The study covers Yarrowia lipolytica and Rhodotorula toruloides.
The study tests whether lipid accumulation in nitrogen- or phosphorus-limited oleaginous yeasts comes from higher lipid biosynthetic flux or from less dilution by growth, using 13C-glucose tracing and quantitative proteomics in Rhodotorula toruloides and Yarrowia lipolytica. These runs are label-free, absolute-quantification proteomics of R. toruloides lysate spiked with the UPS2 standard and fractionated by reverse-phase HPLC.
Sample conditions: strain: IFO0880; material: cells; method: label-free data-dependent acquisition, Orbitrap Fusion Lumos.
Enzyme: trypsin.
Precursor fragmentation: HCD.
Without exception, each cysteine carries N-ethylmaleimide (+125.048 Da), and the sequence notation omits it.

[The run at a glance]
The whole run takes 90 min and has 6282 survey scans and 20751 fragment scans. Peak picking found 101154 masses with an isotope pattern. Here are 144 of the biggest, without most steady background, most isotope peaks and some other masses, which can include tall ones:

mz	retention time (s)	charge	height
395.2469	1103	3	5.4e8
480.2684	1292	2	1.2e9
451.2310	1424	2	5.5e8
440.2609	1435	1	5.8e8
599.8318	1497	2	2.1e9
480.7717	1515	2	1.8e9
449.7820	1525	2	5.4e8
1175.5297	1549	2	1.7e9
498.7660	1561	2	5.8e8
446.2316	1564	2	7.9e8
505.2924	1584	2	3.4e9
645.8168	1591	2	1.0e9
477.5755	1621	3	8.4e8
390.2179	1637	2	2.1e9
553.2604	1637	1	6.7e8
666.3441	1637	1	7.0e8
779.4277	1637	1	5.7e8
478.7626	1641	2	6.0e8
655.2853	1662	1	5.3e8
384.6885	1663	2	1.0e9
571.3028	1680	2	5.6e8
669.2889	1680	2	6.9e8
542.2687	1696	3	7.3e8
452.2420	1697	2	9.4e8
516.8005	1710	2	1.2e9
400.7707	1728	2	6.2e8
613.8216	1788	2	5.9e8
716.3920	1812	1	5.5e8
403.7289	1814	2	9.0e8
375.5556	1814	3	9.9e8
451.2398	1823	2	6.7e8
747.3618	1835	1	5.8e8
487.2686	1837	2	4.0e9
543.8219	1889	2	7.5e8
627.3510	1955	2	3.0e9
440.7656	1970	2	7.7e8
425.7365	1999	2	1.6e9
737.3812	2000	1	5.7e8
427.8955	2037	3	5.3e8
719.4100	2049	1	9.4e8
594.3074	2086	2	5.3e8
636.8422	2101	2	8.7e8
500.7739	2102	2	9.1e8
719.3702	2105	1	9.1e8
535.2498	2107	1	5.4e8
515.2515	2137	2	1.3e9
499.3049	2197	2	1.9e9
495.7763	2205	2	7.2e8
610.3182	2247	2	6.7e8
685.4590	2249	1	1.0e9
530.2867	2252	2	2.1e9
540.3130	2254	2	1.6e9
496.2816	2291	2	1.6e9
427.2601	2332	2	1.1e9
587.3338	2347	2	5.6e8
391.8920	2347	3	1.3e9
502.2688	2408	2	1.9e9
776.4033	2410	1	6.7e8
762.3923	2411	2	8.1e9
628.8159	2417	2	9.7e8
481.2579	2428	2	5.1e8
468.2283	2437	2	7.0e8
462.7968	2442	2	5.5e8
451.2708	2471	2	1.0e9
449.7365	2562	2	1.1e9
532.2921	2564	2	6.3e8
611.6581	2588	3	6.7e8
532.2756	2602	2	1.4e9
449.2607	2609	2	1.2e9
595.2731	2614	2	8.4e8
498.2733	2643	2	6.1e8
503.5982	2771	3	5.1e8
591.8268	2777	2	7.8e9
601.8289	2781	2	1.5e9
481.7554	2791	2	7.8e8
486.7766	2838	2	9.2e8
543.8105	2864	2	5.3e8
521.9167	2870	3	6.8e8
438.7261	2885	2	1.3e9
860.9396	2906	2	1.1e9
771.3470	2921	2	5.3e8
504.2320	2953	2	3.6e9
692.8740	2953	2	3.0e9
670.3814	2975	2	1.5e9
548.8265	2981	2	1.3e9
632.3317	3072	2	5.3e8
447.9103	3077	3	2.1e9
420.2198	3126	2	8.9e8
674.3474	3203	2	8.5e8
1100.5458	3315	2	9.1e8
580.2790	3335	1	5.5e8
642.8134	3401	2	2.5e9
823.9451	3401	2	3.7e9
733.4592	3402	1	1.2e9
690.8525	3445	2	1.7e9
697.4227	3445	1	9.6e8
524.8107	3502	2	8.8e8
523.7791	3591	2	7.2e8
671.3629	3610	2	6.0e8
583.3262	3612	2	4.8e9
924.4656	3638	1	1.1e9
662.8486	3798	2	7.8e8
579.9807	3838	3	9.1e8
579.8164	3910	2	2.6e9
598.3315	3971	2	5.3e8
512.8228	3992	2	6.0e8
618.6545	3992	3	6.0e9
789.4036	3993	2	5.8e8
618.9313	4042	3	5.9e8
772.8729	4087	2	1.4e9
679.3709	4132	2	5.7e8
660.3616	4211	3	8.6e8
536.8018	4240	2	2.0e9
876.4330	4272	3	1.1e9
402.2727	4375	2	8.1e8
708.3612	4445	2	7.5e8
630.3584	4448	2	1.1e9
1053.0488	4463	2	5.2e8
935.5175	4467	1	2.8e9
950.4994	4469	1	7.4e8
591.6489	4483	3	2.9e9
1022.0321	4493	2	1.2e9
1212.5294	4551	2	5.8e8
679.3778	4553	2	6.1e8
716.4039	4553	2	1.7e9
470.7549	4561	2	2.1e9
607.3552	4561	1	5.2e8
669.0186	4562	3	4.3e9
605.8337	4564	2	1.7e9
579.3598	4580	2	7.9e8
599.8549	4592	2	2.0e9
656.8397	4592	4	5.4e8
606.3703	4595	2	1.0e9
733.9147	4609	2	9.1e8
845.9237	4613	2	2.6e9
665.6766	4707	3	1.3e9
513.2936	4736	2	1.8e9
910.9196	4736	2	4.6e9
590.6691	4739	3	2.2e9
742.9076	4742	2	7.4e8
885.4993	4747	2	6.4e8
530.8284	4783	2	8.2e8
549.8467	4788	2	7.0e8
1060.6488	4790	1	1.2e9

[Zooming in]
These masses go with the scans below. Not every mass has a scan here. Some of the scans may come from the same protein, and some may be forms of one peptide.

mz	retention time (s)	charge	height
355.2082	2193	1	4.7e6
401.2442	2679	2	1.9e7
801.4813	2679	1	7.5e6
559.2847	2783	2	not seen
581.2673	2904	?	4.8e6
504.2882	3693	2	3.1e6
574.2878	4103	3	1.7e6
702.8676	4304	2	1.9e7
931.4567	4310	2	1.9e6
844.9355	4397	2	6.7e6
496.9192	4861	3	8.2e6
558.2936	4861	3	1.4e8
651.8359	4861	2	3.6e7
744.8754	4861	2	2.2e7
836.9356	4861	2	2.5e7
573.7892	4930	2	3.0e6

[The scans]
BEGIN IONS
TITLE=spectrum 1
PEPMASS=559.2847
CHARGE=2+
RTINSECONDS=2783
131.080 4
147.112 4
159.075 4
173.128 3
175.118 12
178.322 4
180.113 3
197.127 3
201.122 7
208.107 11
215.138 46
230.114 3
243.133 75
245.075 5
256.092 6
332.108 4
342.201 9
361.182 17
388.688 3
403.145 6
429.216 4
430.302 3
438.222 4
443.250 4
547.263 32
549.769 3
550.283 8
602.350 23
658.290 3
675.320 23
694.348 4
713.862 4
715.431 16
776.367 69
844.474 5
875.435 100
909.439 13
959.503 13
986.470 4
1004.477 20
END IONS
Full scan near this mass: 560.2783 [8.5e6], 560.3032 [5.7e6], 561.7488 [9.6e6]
Proposed sequence: LEVTQWGER
Est. probability: 99%
Could also be: none
From: leucine--tRNA ligase (FGENESH: predicted gene_12.68, A0A0K3CMW6)
What each peak is:
m/z 875.435: y7
m/z 243.133: b2
m/z 776.367: y6
m/z 215.138: a2
m/z 547.263: y4
m/z 675.320: y5
m/z 1004.477: y8
m/z 361.182: y3
m/z 175.118: y1
m/z 342.201: b3
m/z 550.283: p-H2O++
m/z 201.122: internal VT
m/z 438.222: y7++
m/z 986.470: y8-H2O
m/z 443.250: b4
m/z 429.216: y7-H2O++
m/z 173.128: internal VT-CO
m/z 658.290: y5-NH3
m/z 230.114: internal TQ
m/z 388.688: y6++

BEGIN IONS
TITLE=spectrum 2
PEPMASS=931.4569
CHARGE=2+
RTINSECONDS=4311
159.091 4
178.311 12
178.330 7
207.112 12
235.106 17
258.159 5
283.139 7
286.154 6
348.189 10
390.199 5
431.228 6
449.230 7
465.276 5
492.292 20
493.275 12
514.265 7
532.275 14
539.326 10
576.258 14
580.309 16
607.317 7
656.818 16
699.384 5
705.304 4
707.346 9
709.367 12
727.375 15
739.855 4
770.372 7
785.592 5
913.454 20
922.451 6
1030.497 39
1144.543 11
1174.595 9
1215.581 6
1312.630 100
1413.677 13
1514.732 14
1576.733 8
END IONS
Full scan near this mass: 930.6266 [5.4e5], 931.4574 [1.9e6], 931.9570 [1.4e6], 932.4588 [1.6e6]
Proposed sequence: SFITTPANPYYDAFVR
Est. probability: 99%
Could also be: none
From: leucine--tRNA ligase (FGENESH: predicted gene_12.68, A0A0K3CMW6)
What each peak is:
m/z 1312.630: y11
m/z 1030.497: y8
m/z 492.292: y4
m/z 235.106: b2
m/z 656.818: y11++
m/z 1514.732: y13
m/z 532.275: b5-H2O
m/z 1413.677: y12
m/z 207.112: a2
m/z 1144.543: y9
m/z 348.189: b3
m/z 707.346: y12++
m/z 607.317: y5
m/z 283.139: internal PAN
m/z 770.372: y6
m/z 1215.581: y10
m/z 431.228: b4-H2O
m/z 922.451: p-H2O++

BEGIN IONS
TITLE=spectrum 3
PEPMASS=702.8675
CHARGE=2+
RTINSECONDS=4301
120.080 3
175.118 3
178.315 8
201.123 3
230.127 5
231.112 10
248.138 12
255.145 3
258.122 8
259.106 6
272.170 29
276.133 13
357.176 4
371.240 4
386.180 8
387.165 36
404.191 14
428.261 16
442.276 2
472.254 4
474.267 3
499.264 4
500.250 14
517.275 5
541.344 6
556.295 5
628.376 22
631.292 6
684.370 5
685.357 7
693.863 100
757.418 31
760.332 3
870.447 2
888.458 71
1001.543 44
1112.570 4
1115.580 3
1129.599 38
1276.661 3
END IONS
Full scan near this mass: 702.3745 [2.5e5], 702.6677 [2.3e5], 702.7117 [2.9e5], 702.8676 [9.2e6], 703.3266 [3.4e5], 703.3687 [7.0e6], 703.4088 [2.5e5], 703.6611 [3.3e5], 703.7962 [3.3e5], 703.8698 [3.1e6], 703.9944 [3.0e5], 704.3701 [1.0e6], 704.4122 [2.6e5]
Proposed sequence: QFQIMESIGVPR
Est. probability: 99%
Could also be: none
From: leucine--tRNA ligase (FGENESH: predicted gene_12.68, A0A0K3CMW6)
What each peak is:
m/z 693.863: p-H2O++
m/z 888.458: y8
m/z 1001.543: y9
m/z 1129.599: y10
m/z 387.165: b3-NH3
m/z 757.418: y7
m/z 272.170: y2
m/z 628.376: y6
m/z 428.261: y4
m/z 404.191: b3
m/z 500.250: b4-NH3
m/z 276.133: b2
m/z 248.138: a2
m/z 258.122: b2-H2O
m/z 386.180: b3-H2O
m/z 259.106: b2-NH3
m/z 541.344: y5
m/z 631.292: b5-NH3
m/z 517.275: b4
m/z 556.295: y10-H2O++
m/z 1112.570: y10-NH3
m/z 499.264: b4-H2O
m/z 371.240: y3
m/z 120.080: immonium F
m/z 175.118: y1
m/z 201.123: internal SI
m/z 760.332: b6-NH3
m/z 1276.661: y11
m/z 255.145: y2-NH3
m/z 870.447: y8-H2O

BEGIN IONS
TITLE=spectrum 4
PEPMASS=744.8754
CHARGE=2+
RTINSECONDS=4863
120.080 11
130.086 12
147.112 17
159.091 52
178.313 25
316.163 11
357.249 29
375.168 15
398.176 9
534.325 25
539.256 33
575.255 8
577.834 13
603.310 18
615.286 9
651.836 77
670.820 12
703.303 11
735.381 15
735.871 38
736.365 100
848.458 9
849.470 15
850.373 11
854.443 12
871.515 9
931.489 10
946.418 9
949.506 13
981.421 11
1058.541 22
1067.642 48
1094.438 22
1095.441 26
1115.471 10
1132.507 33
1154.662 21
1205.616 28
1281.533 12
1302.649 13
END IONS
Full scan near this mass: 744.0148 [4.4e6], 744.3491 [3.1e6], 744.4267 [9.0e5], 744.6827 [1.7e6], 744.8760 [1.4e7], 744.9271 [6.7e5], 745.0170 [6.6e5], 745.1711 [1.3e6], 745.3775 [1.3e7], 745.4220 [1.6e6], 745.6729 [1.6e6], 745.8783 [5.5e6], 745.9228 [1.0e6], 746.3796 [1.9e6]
Proposed sequence: WPFGFHATGMPIK
Est. probability: 99%
Could also be: none
From: leucine--tRNA ligase (FGENESH: predicted gene_12.68, A0A0K3CMW6)
What each peak is:
m/z 736.365: p-NH3++
m/z 651.836: y12++
m/z 159.091: immonium W
m/z 735.871: p-H2O++
m/z 1132.507: b10
m/z 357.249: y3
m/z 1205.616: y11
m/z 1058.541: y10
m/z 603.310: y11++
m/z 147.112: y1
m/z 1302.649: y12
m/z 130.086: y1-NH3
m/z 854.443: y8
m/z 120.080: immonium F
m/z 615.286: b11++

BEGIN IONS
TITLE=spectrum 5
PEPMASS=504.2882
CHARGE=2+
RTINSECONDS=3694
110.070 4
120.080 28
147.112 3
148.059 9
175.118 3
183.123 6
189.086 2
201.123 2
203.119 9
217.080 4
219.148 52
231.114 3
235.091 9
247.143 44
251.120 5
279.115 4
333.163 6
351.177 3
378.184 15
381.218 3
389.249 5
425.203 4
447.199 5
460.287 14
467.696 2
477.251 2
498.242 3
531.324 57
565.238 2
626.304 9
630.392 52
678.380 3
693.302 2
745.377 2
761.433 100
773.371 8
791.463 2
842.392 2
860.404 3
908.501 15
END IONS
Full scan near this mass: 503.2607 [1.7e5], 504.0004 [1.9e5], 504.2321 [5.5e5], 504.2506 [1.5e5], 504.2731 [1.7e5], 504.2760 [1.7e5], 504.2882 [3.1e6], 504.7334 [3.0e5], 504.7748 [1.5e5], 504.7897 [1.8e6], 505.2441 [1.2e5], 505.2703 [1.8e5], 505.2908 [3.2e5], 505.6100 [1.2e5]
Proposed sequence: VFMVAATLR
Est. probability: 99%
Could also be: none
From: leucine--tRNA ligase (FGENESH: predicted gene_12.68, A0A0K3CMW6)
What each peak is:
m/z 761.433: y7
m/z 531.324: y5
m/z 630.392: y6
m/z 219.148: a2
m/z 247.143: b2
m/z 120.080: immonium F
m/z 908.501: y8
m/z 378.184: b3
m/z 460.287: y4
m/z 203.119: internal MV-CO
m/z 389.249: y3
m/z 251.120: internal FM-CO
m/z 279.115: internal FM
m/z 175.118: y1
m/z 231.114: internal MV
m/z 381.218: y7++
m/z 477.251: b4

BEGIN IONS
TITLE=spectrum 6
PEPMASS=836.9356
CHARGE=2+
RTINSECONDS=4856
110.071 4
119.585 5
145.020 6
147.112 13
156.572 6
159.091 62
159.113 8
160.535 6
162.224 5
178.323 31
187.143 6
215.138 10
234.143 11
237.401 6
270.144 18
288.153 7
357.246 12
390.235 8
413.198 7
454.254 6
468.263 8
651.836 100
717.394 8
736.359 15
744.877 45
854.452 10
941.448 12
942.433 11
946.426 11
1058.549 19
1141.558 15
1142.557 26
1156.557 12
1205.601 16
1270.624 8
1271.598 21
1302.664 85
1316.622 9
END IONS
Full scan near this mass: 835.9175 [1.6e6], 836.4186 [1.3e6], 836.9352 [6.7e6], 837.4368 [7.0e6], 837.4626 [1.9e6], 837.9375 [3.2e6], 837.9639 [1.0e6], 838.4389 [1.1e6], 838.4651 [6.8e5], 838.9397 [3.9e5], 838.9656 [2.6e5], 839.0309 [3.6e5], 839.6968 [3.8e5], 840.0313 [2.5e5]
Against scan 4, the neutral mass is about 184.12 Da heavier. The two peak together, so the shorter may have broken off the longer in the ion source. Shared peaks include scan 4's y1, y3, y8, y10, y11, y12 and y12++. Shifted by that mass: scan 4's b10 to 1316.622 (b12 here).
Proposed sequence: ALWPFGFHATGMPIK
Est. probability: 99%
Could also be: none
From: leucine--tRNA ligase (FGENESH: predicted gene_12.68, A0A0K3CMW6)
What each peak is:
m/z 651.836: y12++
m/z 1302.664: y12
m/z 159.091: immonium W
m/z 744.877: y13++
m/z 1058.549: y10
m/z 1205.601: y11
m/z 736.359: y13-NH3++
m/z 147.112: y1
m/z 357.246: y3
m/z 854.452: y8
m/z 1316.622: b12
m/z 717.394: y7
m/z 468.263: b4
m/z 110.071: immonium H

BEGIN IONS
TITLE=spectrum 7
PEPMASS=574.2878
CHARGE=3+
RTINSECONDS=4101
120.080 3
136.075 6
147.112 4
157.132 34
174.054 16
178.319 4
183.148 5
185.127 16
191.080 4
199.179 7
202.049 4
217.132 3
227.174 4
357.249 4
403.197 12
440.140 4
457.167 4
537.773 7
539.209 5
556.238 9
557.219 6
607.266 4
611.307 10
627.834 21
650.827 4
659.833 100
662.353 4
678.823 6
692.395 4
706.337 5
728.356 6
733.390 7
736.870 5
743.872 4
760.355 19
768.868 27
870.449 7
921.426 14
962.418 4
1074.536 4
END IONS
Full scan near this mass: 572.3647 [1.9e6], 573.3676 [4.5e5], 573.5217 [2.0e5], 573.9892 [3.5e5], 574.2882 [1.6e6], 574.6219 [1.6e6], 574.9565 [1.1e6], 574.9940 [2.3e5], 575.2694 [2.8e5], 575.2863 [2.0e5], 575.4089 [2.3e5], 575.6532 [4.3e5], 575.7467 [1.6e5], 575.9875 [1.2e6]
Compared with scan 6, the neutral mass is about 47.98 Da heavier. Recurring here: that scan's y1 and y3. Moved by the same mass, divided by the ion's charge: that scan's y13++ to 768.868.
Proposed sequence: ALW[Dioxidation]PFGFHATGM[Oxidation]PIK
Est. probability: 90%
Could also be: none
From: leucine--tRNA ligase (FGENESH: predicted gene_12.68, A0A0K3CMW6)
What each peak is:
m/z 659.833: y12++
m/z 157.132: a2
m/z 768.868: y13++
m/z 627.834: y12-CH4SO++
m/z 760.355: y13-NH3++
m/z 185.127: b2
m/z 403.197: b3
m/z 611.307: y11++
m/z 733.390: y7
m/z 537.773: y10++
m/z 870.449: y8
m/z 736.870: y13-CH4SO++
m/z 1074.536: y10
m/z 650.827: y12-H2O++
m/z 357.249: y3
m/z 662.353: y6
m/z 147.112: y1
m/z 120.080: immonium F

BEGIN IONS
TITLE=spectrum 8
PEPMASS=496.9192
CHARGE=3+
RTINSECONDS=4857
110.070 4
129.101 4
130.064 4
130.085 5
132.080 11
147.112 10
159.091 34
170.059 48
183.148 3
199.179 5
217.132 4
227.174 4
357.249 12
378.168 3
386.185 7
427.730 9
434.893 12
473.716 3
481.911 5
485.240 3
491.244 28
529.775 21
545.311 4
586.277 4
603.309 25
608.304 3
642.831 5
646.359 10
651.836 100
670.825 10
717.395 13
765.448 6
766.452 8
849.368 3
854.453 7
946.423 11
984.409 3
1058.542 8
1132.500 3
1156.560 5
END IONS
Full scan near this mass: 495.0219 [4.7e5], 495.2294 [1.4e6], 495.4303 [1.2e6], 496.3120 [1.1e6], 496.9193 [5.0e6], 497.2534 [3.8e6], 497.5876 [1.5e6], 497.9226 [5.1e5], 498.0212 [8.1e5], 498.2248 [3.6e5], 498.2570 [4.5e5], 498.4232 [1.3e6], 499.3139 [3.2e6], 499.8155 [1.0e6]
The same neutral mass as scan 4, at another charge and at about the same time. Recurring here: scan 4's b10, y1, y3, y8, y10, y11++ and y12++.
Proposed sequence: WPFGFHATGMPIK
Est. probability: 99%
Could also be: none
From: leucine--tRNA ligase (FGENESH: predicted gene_12.68, A0A0K3CMW6)
What each peak is:
m/z 651.836: y12++
m/z 159.091: immonium W
m/z 491.244: p-NH3+++
m/z 603.309: y11++
m/z 529.775: y10++
m/z 717.395: y7
m/z 434.893: y12+++
m/z 357.249: y3
m/z 646.359: y6
m/z 147.112: y1
m/z 427.730: y8++
m/z 1058.542: y10
m/z 854.453: y8
m/z 642.831: y12-H2O++
m/z 130.085: y1-NH3
m/z 129.101: y1-H2O
m/z 545.311: y5
m/z 110.070: immonium H
m/z 586.277: internal PFGFH
m/z 1132.500: b10

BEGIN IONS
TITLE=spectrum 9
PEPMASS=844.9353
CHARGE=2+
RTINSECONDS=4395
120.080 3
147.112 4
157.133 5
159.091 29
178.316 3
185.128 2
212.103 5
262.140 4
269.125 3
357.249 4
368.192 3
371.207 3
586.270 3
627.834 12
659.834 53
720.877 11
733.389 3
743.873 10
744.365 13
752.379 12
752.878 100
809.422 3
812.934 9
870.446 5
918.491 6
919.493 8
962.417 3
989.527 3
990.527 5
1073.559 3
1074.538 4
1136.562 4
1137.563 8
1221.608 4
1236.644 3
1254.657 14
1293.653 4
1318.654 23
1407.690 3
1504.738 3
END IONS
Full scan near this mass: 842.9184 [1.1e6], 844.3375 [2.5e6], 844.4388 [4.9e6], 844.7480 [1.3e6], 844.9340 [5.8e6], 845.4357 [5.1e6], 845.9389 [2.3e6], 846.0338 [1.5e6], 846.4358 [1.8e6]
Relative to scan 6, the neutral mass is about 16.00 Da heavier. Recurring here: that scan's y1 and y3. Shifted by that mass: scan 6's y7 to 733.389, y8 to 870.446, y10 to 1074.538, y11 to 1221.608, y12 to 1318.654.
Proposed sequence: ALWPFGFHATGM[Oxidation]PIK
Est. probability: 99%
Could also be: none
From: leucine--tRNA ligase (FGENESH: predicted gene_12.68, A0A0K3CMW6)
What each peak is:
m/z 752.878: y13++
m/z 659.834: y12++
m/z 159.091: immonium W
m/z 1318.654: y12
m/z 1254.657: y12-CH4SO
m/z 744.365: y13-NH3++
m/z 627.834: y12-CH4SO++
m/z 720.877: y13-CH4SO++
m/z 743.873: y13-H2O++
m/z 812.934: p-CH4SO++
m/z 870.446: y8
m/z 157.133: a2
m/z 357.249: y3
m/z 1074.538: y10
m/z 147.112: y1
m/z 1221.608: y11
m/z 371.207: b3
m/z 1504.738: y13
m/z 733.389: y7
m/z 809.422: y14++
m/z 120.080: immonium F
m/z 185.128: b2

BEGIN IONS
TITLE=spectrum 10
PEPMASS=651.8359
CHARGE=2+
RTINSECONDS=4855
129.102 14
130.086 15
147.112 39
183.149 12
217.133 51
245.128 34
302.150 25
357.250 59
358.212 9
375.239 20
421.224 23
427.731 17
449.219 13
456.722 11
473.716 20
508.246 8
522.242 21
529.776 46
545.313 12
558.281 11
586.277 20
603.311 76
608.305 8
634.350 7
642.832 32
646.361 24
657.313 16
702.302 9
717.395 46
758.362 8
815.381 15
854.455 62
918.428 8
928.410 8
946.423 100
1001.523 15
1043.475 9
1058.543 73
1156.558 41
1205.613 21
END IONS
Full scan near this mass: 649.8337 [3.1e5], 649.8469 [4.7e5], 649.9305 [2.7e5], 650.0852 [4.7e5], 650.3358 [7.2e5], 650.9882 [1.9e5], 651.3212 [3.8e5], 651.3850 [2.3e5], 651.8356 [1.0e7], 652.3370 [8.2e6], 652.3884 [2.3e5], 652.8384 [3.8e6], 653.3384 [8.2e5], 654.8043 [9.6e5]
Compared with scan 8, this peptide measures about 186.08 Da lighter. The two peak together, so the shorter may have broken off the longer in the ion source. Shared peaks include scan 8's y5, y6, y7, y8, y8++, y10, y10++ and y11++. Shifted by that mass: that scan's b10 to 946.423 (b9 here).
Proposed sequence: PFGFHATGMPIK
Est. probability: 99%
Could also be: none
From: leucine--tRNA ligase (FGENESH: predicted gene_12.68, A0A0K3CMW6)
What each peak is:
m/z 946.423: b9
m/z 603.311: y11++
m/z 1058.543: y10
m/z 854.455: y8
m/z 357.250: y3
m/z 217.133: a2
m/z 529.776: y10++
m/z 717.395: y7
m/z 1156.558: b11
m/z 147.112: y1
m/z 245.128: b2
m/z 642.832: p-H2O++
m/z 302.150: b3
m/z 646.361: y6
m/z 421.224: a4
m/z 522.242: b10++
m/z 1205.613: y11
m/z 586.277: b5
m/z 473.716: b9++
m/z 427.731: y8++
m/z 657.313: b6
m/z 130.086: y1-NH3
m/z 815.381: b8
m/z 1001.523: y9
m/z 129.102: y1-H2O
m/z 449.219: b4
m/z 545.313: y5
m/z 558.281: a5
m/z 1043.475: b10
m/z 928.410: b9-H2O
m/z 758.362: b7
m/z 918.428: a9

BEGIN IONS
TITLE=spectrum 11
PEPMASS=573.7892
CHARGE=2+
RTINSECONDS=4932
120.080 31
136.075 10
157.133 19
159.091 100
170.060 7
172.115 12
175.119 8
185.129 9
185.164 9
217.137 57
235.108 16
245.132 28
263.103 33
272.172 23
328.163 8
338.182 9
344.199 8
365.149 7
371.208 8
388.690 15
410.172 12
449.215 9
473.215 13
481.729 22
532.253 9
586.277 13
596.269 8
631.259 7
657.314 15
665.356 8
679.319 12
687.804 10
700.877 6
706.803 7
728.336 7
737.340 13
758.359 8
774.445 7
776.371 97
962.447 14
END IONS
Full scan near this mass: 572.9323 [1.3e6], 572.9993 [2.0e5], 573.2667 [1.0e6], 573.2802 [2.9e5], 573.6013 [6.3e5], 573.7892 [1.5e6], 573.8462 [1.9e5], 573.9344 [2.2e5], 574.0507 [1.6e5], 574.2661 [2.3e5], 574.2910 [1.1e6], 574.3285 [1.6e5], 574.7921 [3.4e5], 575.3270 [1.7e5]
Relative to scan 6, the neutral mass is about 526.29 Da lighter. Shifted by that mass, divided by the ion's charge: scan 6's y8 to 328.163 (y3 here), y10 to 532.253 (y5 here), y11 to 679.319 (y6 here), y12 to 776.371 (y7 here), y12++ to 388.690 (y7++ here).
Proposed sequence: ALWPFGFHAT
Est. probability: 99%
Could also be: none
From: leucine--tRNA ligase (FGENESH: predicted gene_12.68, A0A0K3CMW6)
What each peak is:
m/z 159.091: immonium W
m/z 776.371: y7
m/z 120.080: immonium F
m/z 481.729: y8++
m/z 157.133: a2
m/z 657.314: internal PFGFHA
m/z 388.690: y7++
m/z 962.447: y8
m/z 586.277: internal PFGFH
m/z 679.319: y6
m/z 185.129: b2
m/z 532.253: y5
m/z 449.215: internal PFGF
m/z 758.359: y7-H2O
m/z 328.163: y3
m/z 371.208: b3

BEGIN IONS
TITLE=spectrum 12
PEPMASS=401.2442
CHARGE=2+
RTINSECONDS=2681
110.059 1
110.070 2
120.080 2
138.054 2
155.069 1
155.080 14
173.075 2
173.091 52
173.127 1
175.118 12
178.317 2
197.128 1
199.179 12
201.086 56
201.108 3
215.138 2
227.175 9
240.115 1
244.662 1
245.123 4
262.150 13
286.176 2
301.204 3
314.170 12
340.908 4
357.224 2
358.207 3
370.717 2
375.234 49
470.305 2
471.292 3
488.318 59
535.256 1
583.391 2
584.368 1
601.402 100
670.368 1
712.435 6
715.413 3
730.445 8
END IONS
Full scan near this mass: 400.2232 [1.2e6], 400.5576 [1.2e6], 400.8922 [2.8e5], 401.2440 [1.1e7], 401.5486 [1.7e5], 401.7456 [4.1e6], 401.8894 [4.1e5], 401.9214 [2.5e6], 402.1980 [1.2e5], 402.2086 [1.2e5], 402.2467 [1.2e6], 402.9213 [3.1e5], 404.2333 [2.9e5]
Proposed sequence: AELLLSR
Est. probability: 98%
Could also be: none
From: leucine--tRNA ligase (FGENESH: predicted gene_12.68, A0A0K3CMW6)
What each peak is:
m/z 601.402: y5
m/z 488.318: y4
m/z 201.086: b2
m/z 173.091: a2
m/z 375.234: y3
m/z 262.150: y2
m/z 199.179: internal LL-CO
m/z 314.170: b3
m/z 175.118: y1
m/z 227.175: internal LL
m/z 730.445: y6
m/z 712.435: y6-H2O
m/z 245.123: y2-NH3
m/z 471.292: y4-NH3
m/z 358.207: y3-NH3
m/z 301.204: y5++
m/z 357.224: y3-H2O
m/z 470.305: y4-H2O
m/z 286.176: a3
m/z 583.391: y5-H2O
m/z 244.662: y4++

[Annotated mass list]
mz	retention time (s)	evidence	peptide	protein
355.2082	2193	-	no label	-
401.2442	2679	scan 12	AELLLSR	leucine--tRNA ligase (A0A0K3CMW6)
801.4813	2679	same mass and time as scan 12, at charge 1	AELLLSR	leucine--tRNA ligase (A0A0K3CMW6)
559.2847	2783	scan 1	LEVTQWGER	leucine--tRNA ligase (A0A0K3CMW6)
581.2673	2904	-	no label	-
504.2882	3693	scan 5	VFMVAATLR	leucine--tRNA ligase (A0A0K3CMW6)
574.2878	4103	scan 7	ALW[Dioxidation]PFGFHATGM[Oxidation]PIK	leucine--tRNA ligase (A0A0K3CMW6)
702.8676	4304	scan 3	QFQIMESIGVPR	leucine--tRNA ligase (A0A0K3CMW6)
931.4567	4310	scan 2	SFITTPANPYYDAFVR	leucine--tRNA ligase (A0A0K3CMW6)
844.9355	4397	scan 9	ALWPFGFHATGM[Oxidation]PIK	leucine--tRNA ligase (A0A0K3CMW6)
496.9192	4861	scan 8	WPFGFHATGMPIK	leucine--tRNA ligase (A0A0K3CMW6)
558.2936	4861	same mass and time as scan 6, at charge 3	ALWPFGFHATGMPIK	leucine--tRNA ligase (A0A0K3CMW6)
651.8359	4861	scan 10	PFGFHATGMPIK	leucine--tRNA ligase (A0A0K3CMW6)
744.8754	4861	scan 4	WPFGFHATGMPIK	leucine--tRNA ligase (A0A0K3CMW6)
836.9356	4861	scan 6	ALWPFGFHATGMPIK	leucine--tRNA ligase (A0A0K3CMW6)
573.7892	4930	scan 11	ALWPFGFHAT	leucine--tRNA ligase (A0A0K3CMW6)

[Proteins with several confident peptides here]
- Scans 1, 2, 3, 4, 5, 6, 7, 8, 9, 10, 11 and 12: 9 peptides of leucine--tRNA ligase (FGENESH: predicted gene_12.68, A0A0K3CMW6). These scans cover residues 116-130, 199-210, 246-261, 311-319, 332-340 and 590-596 of its 1120 residues.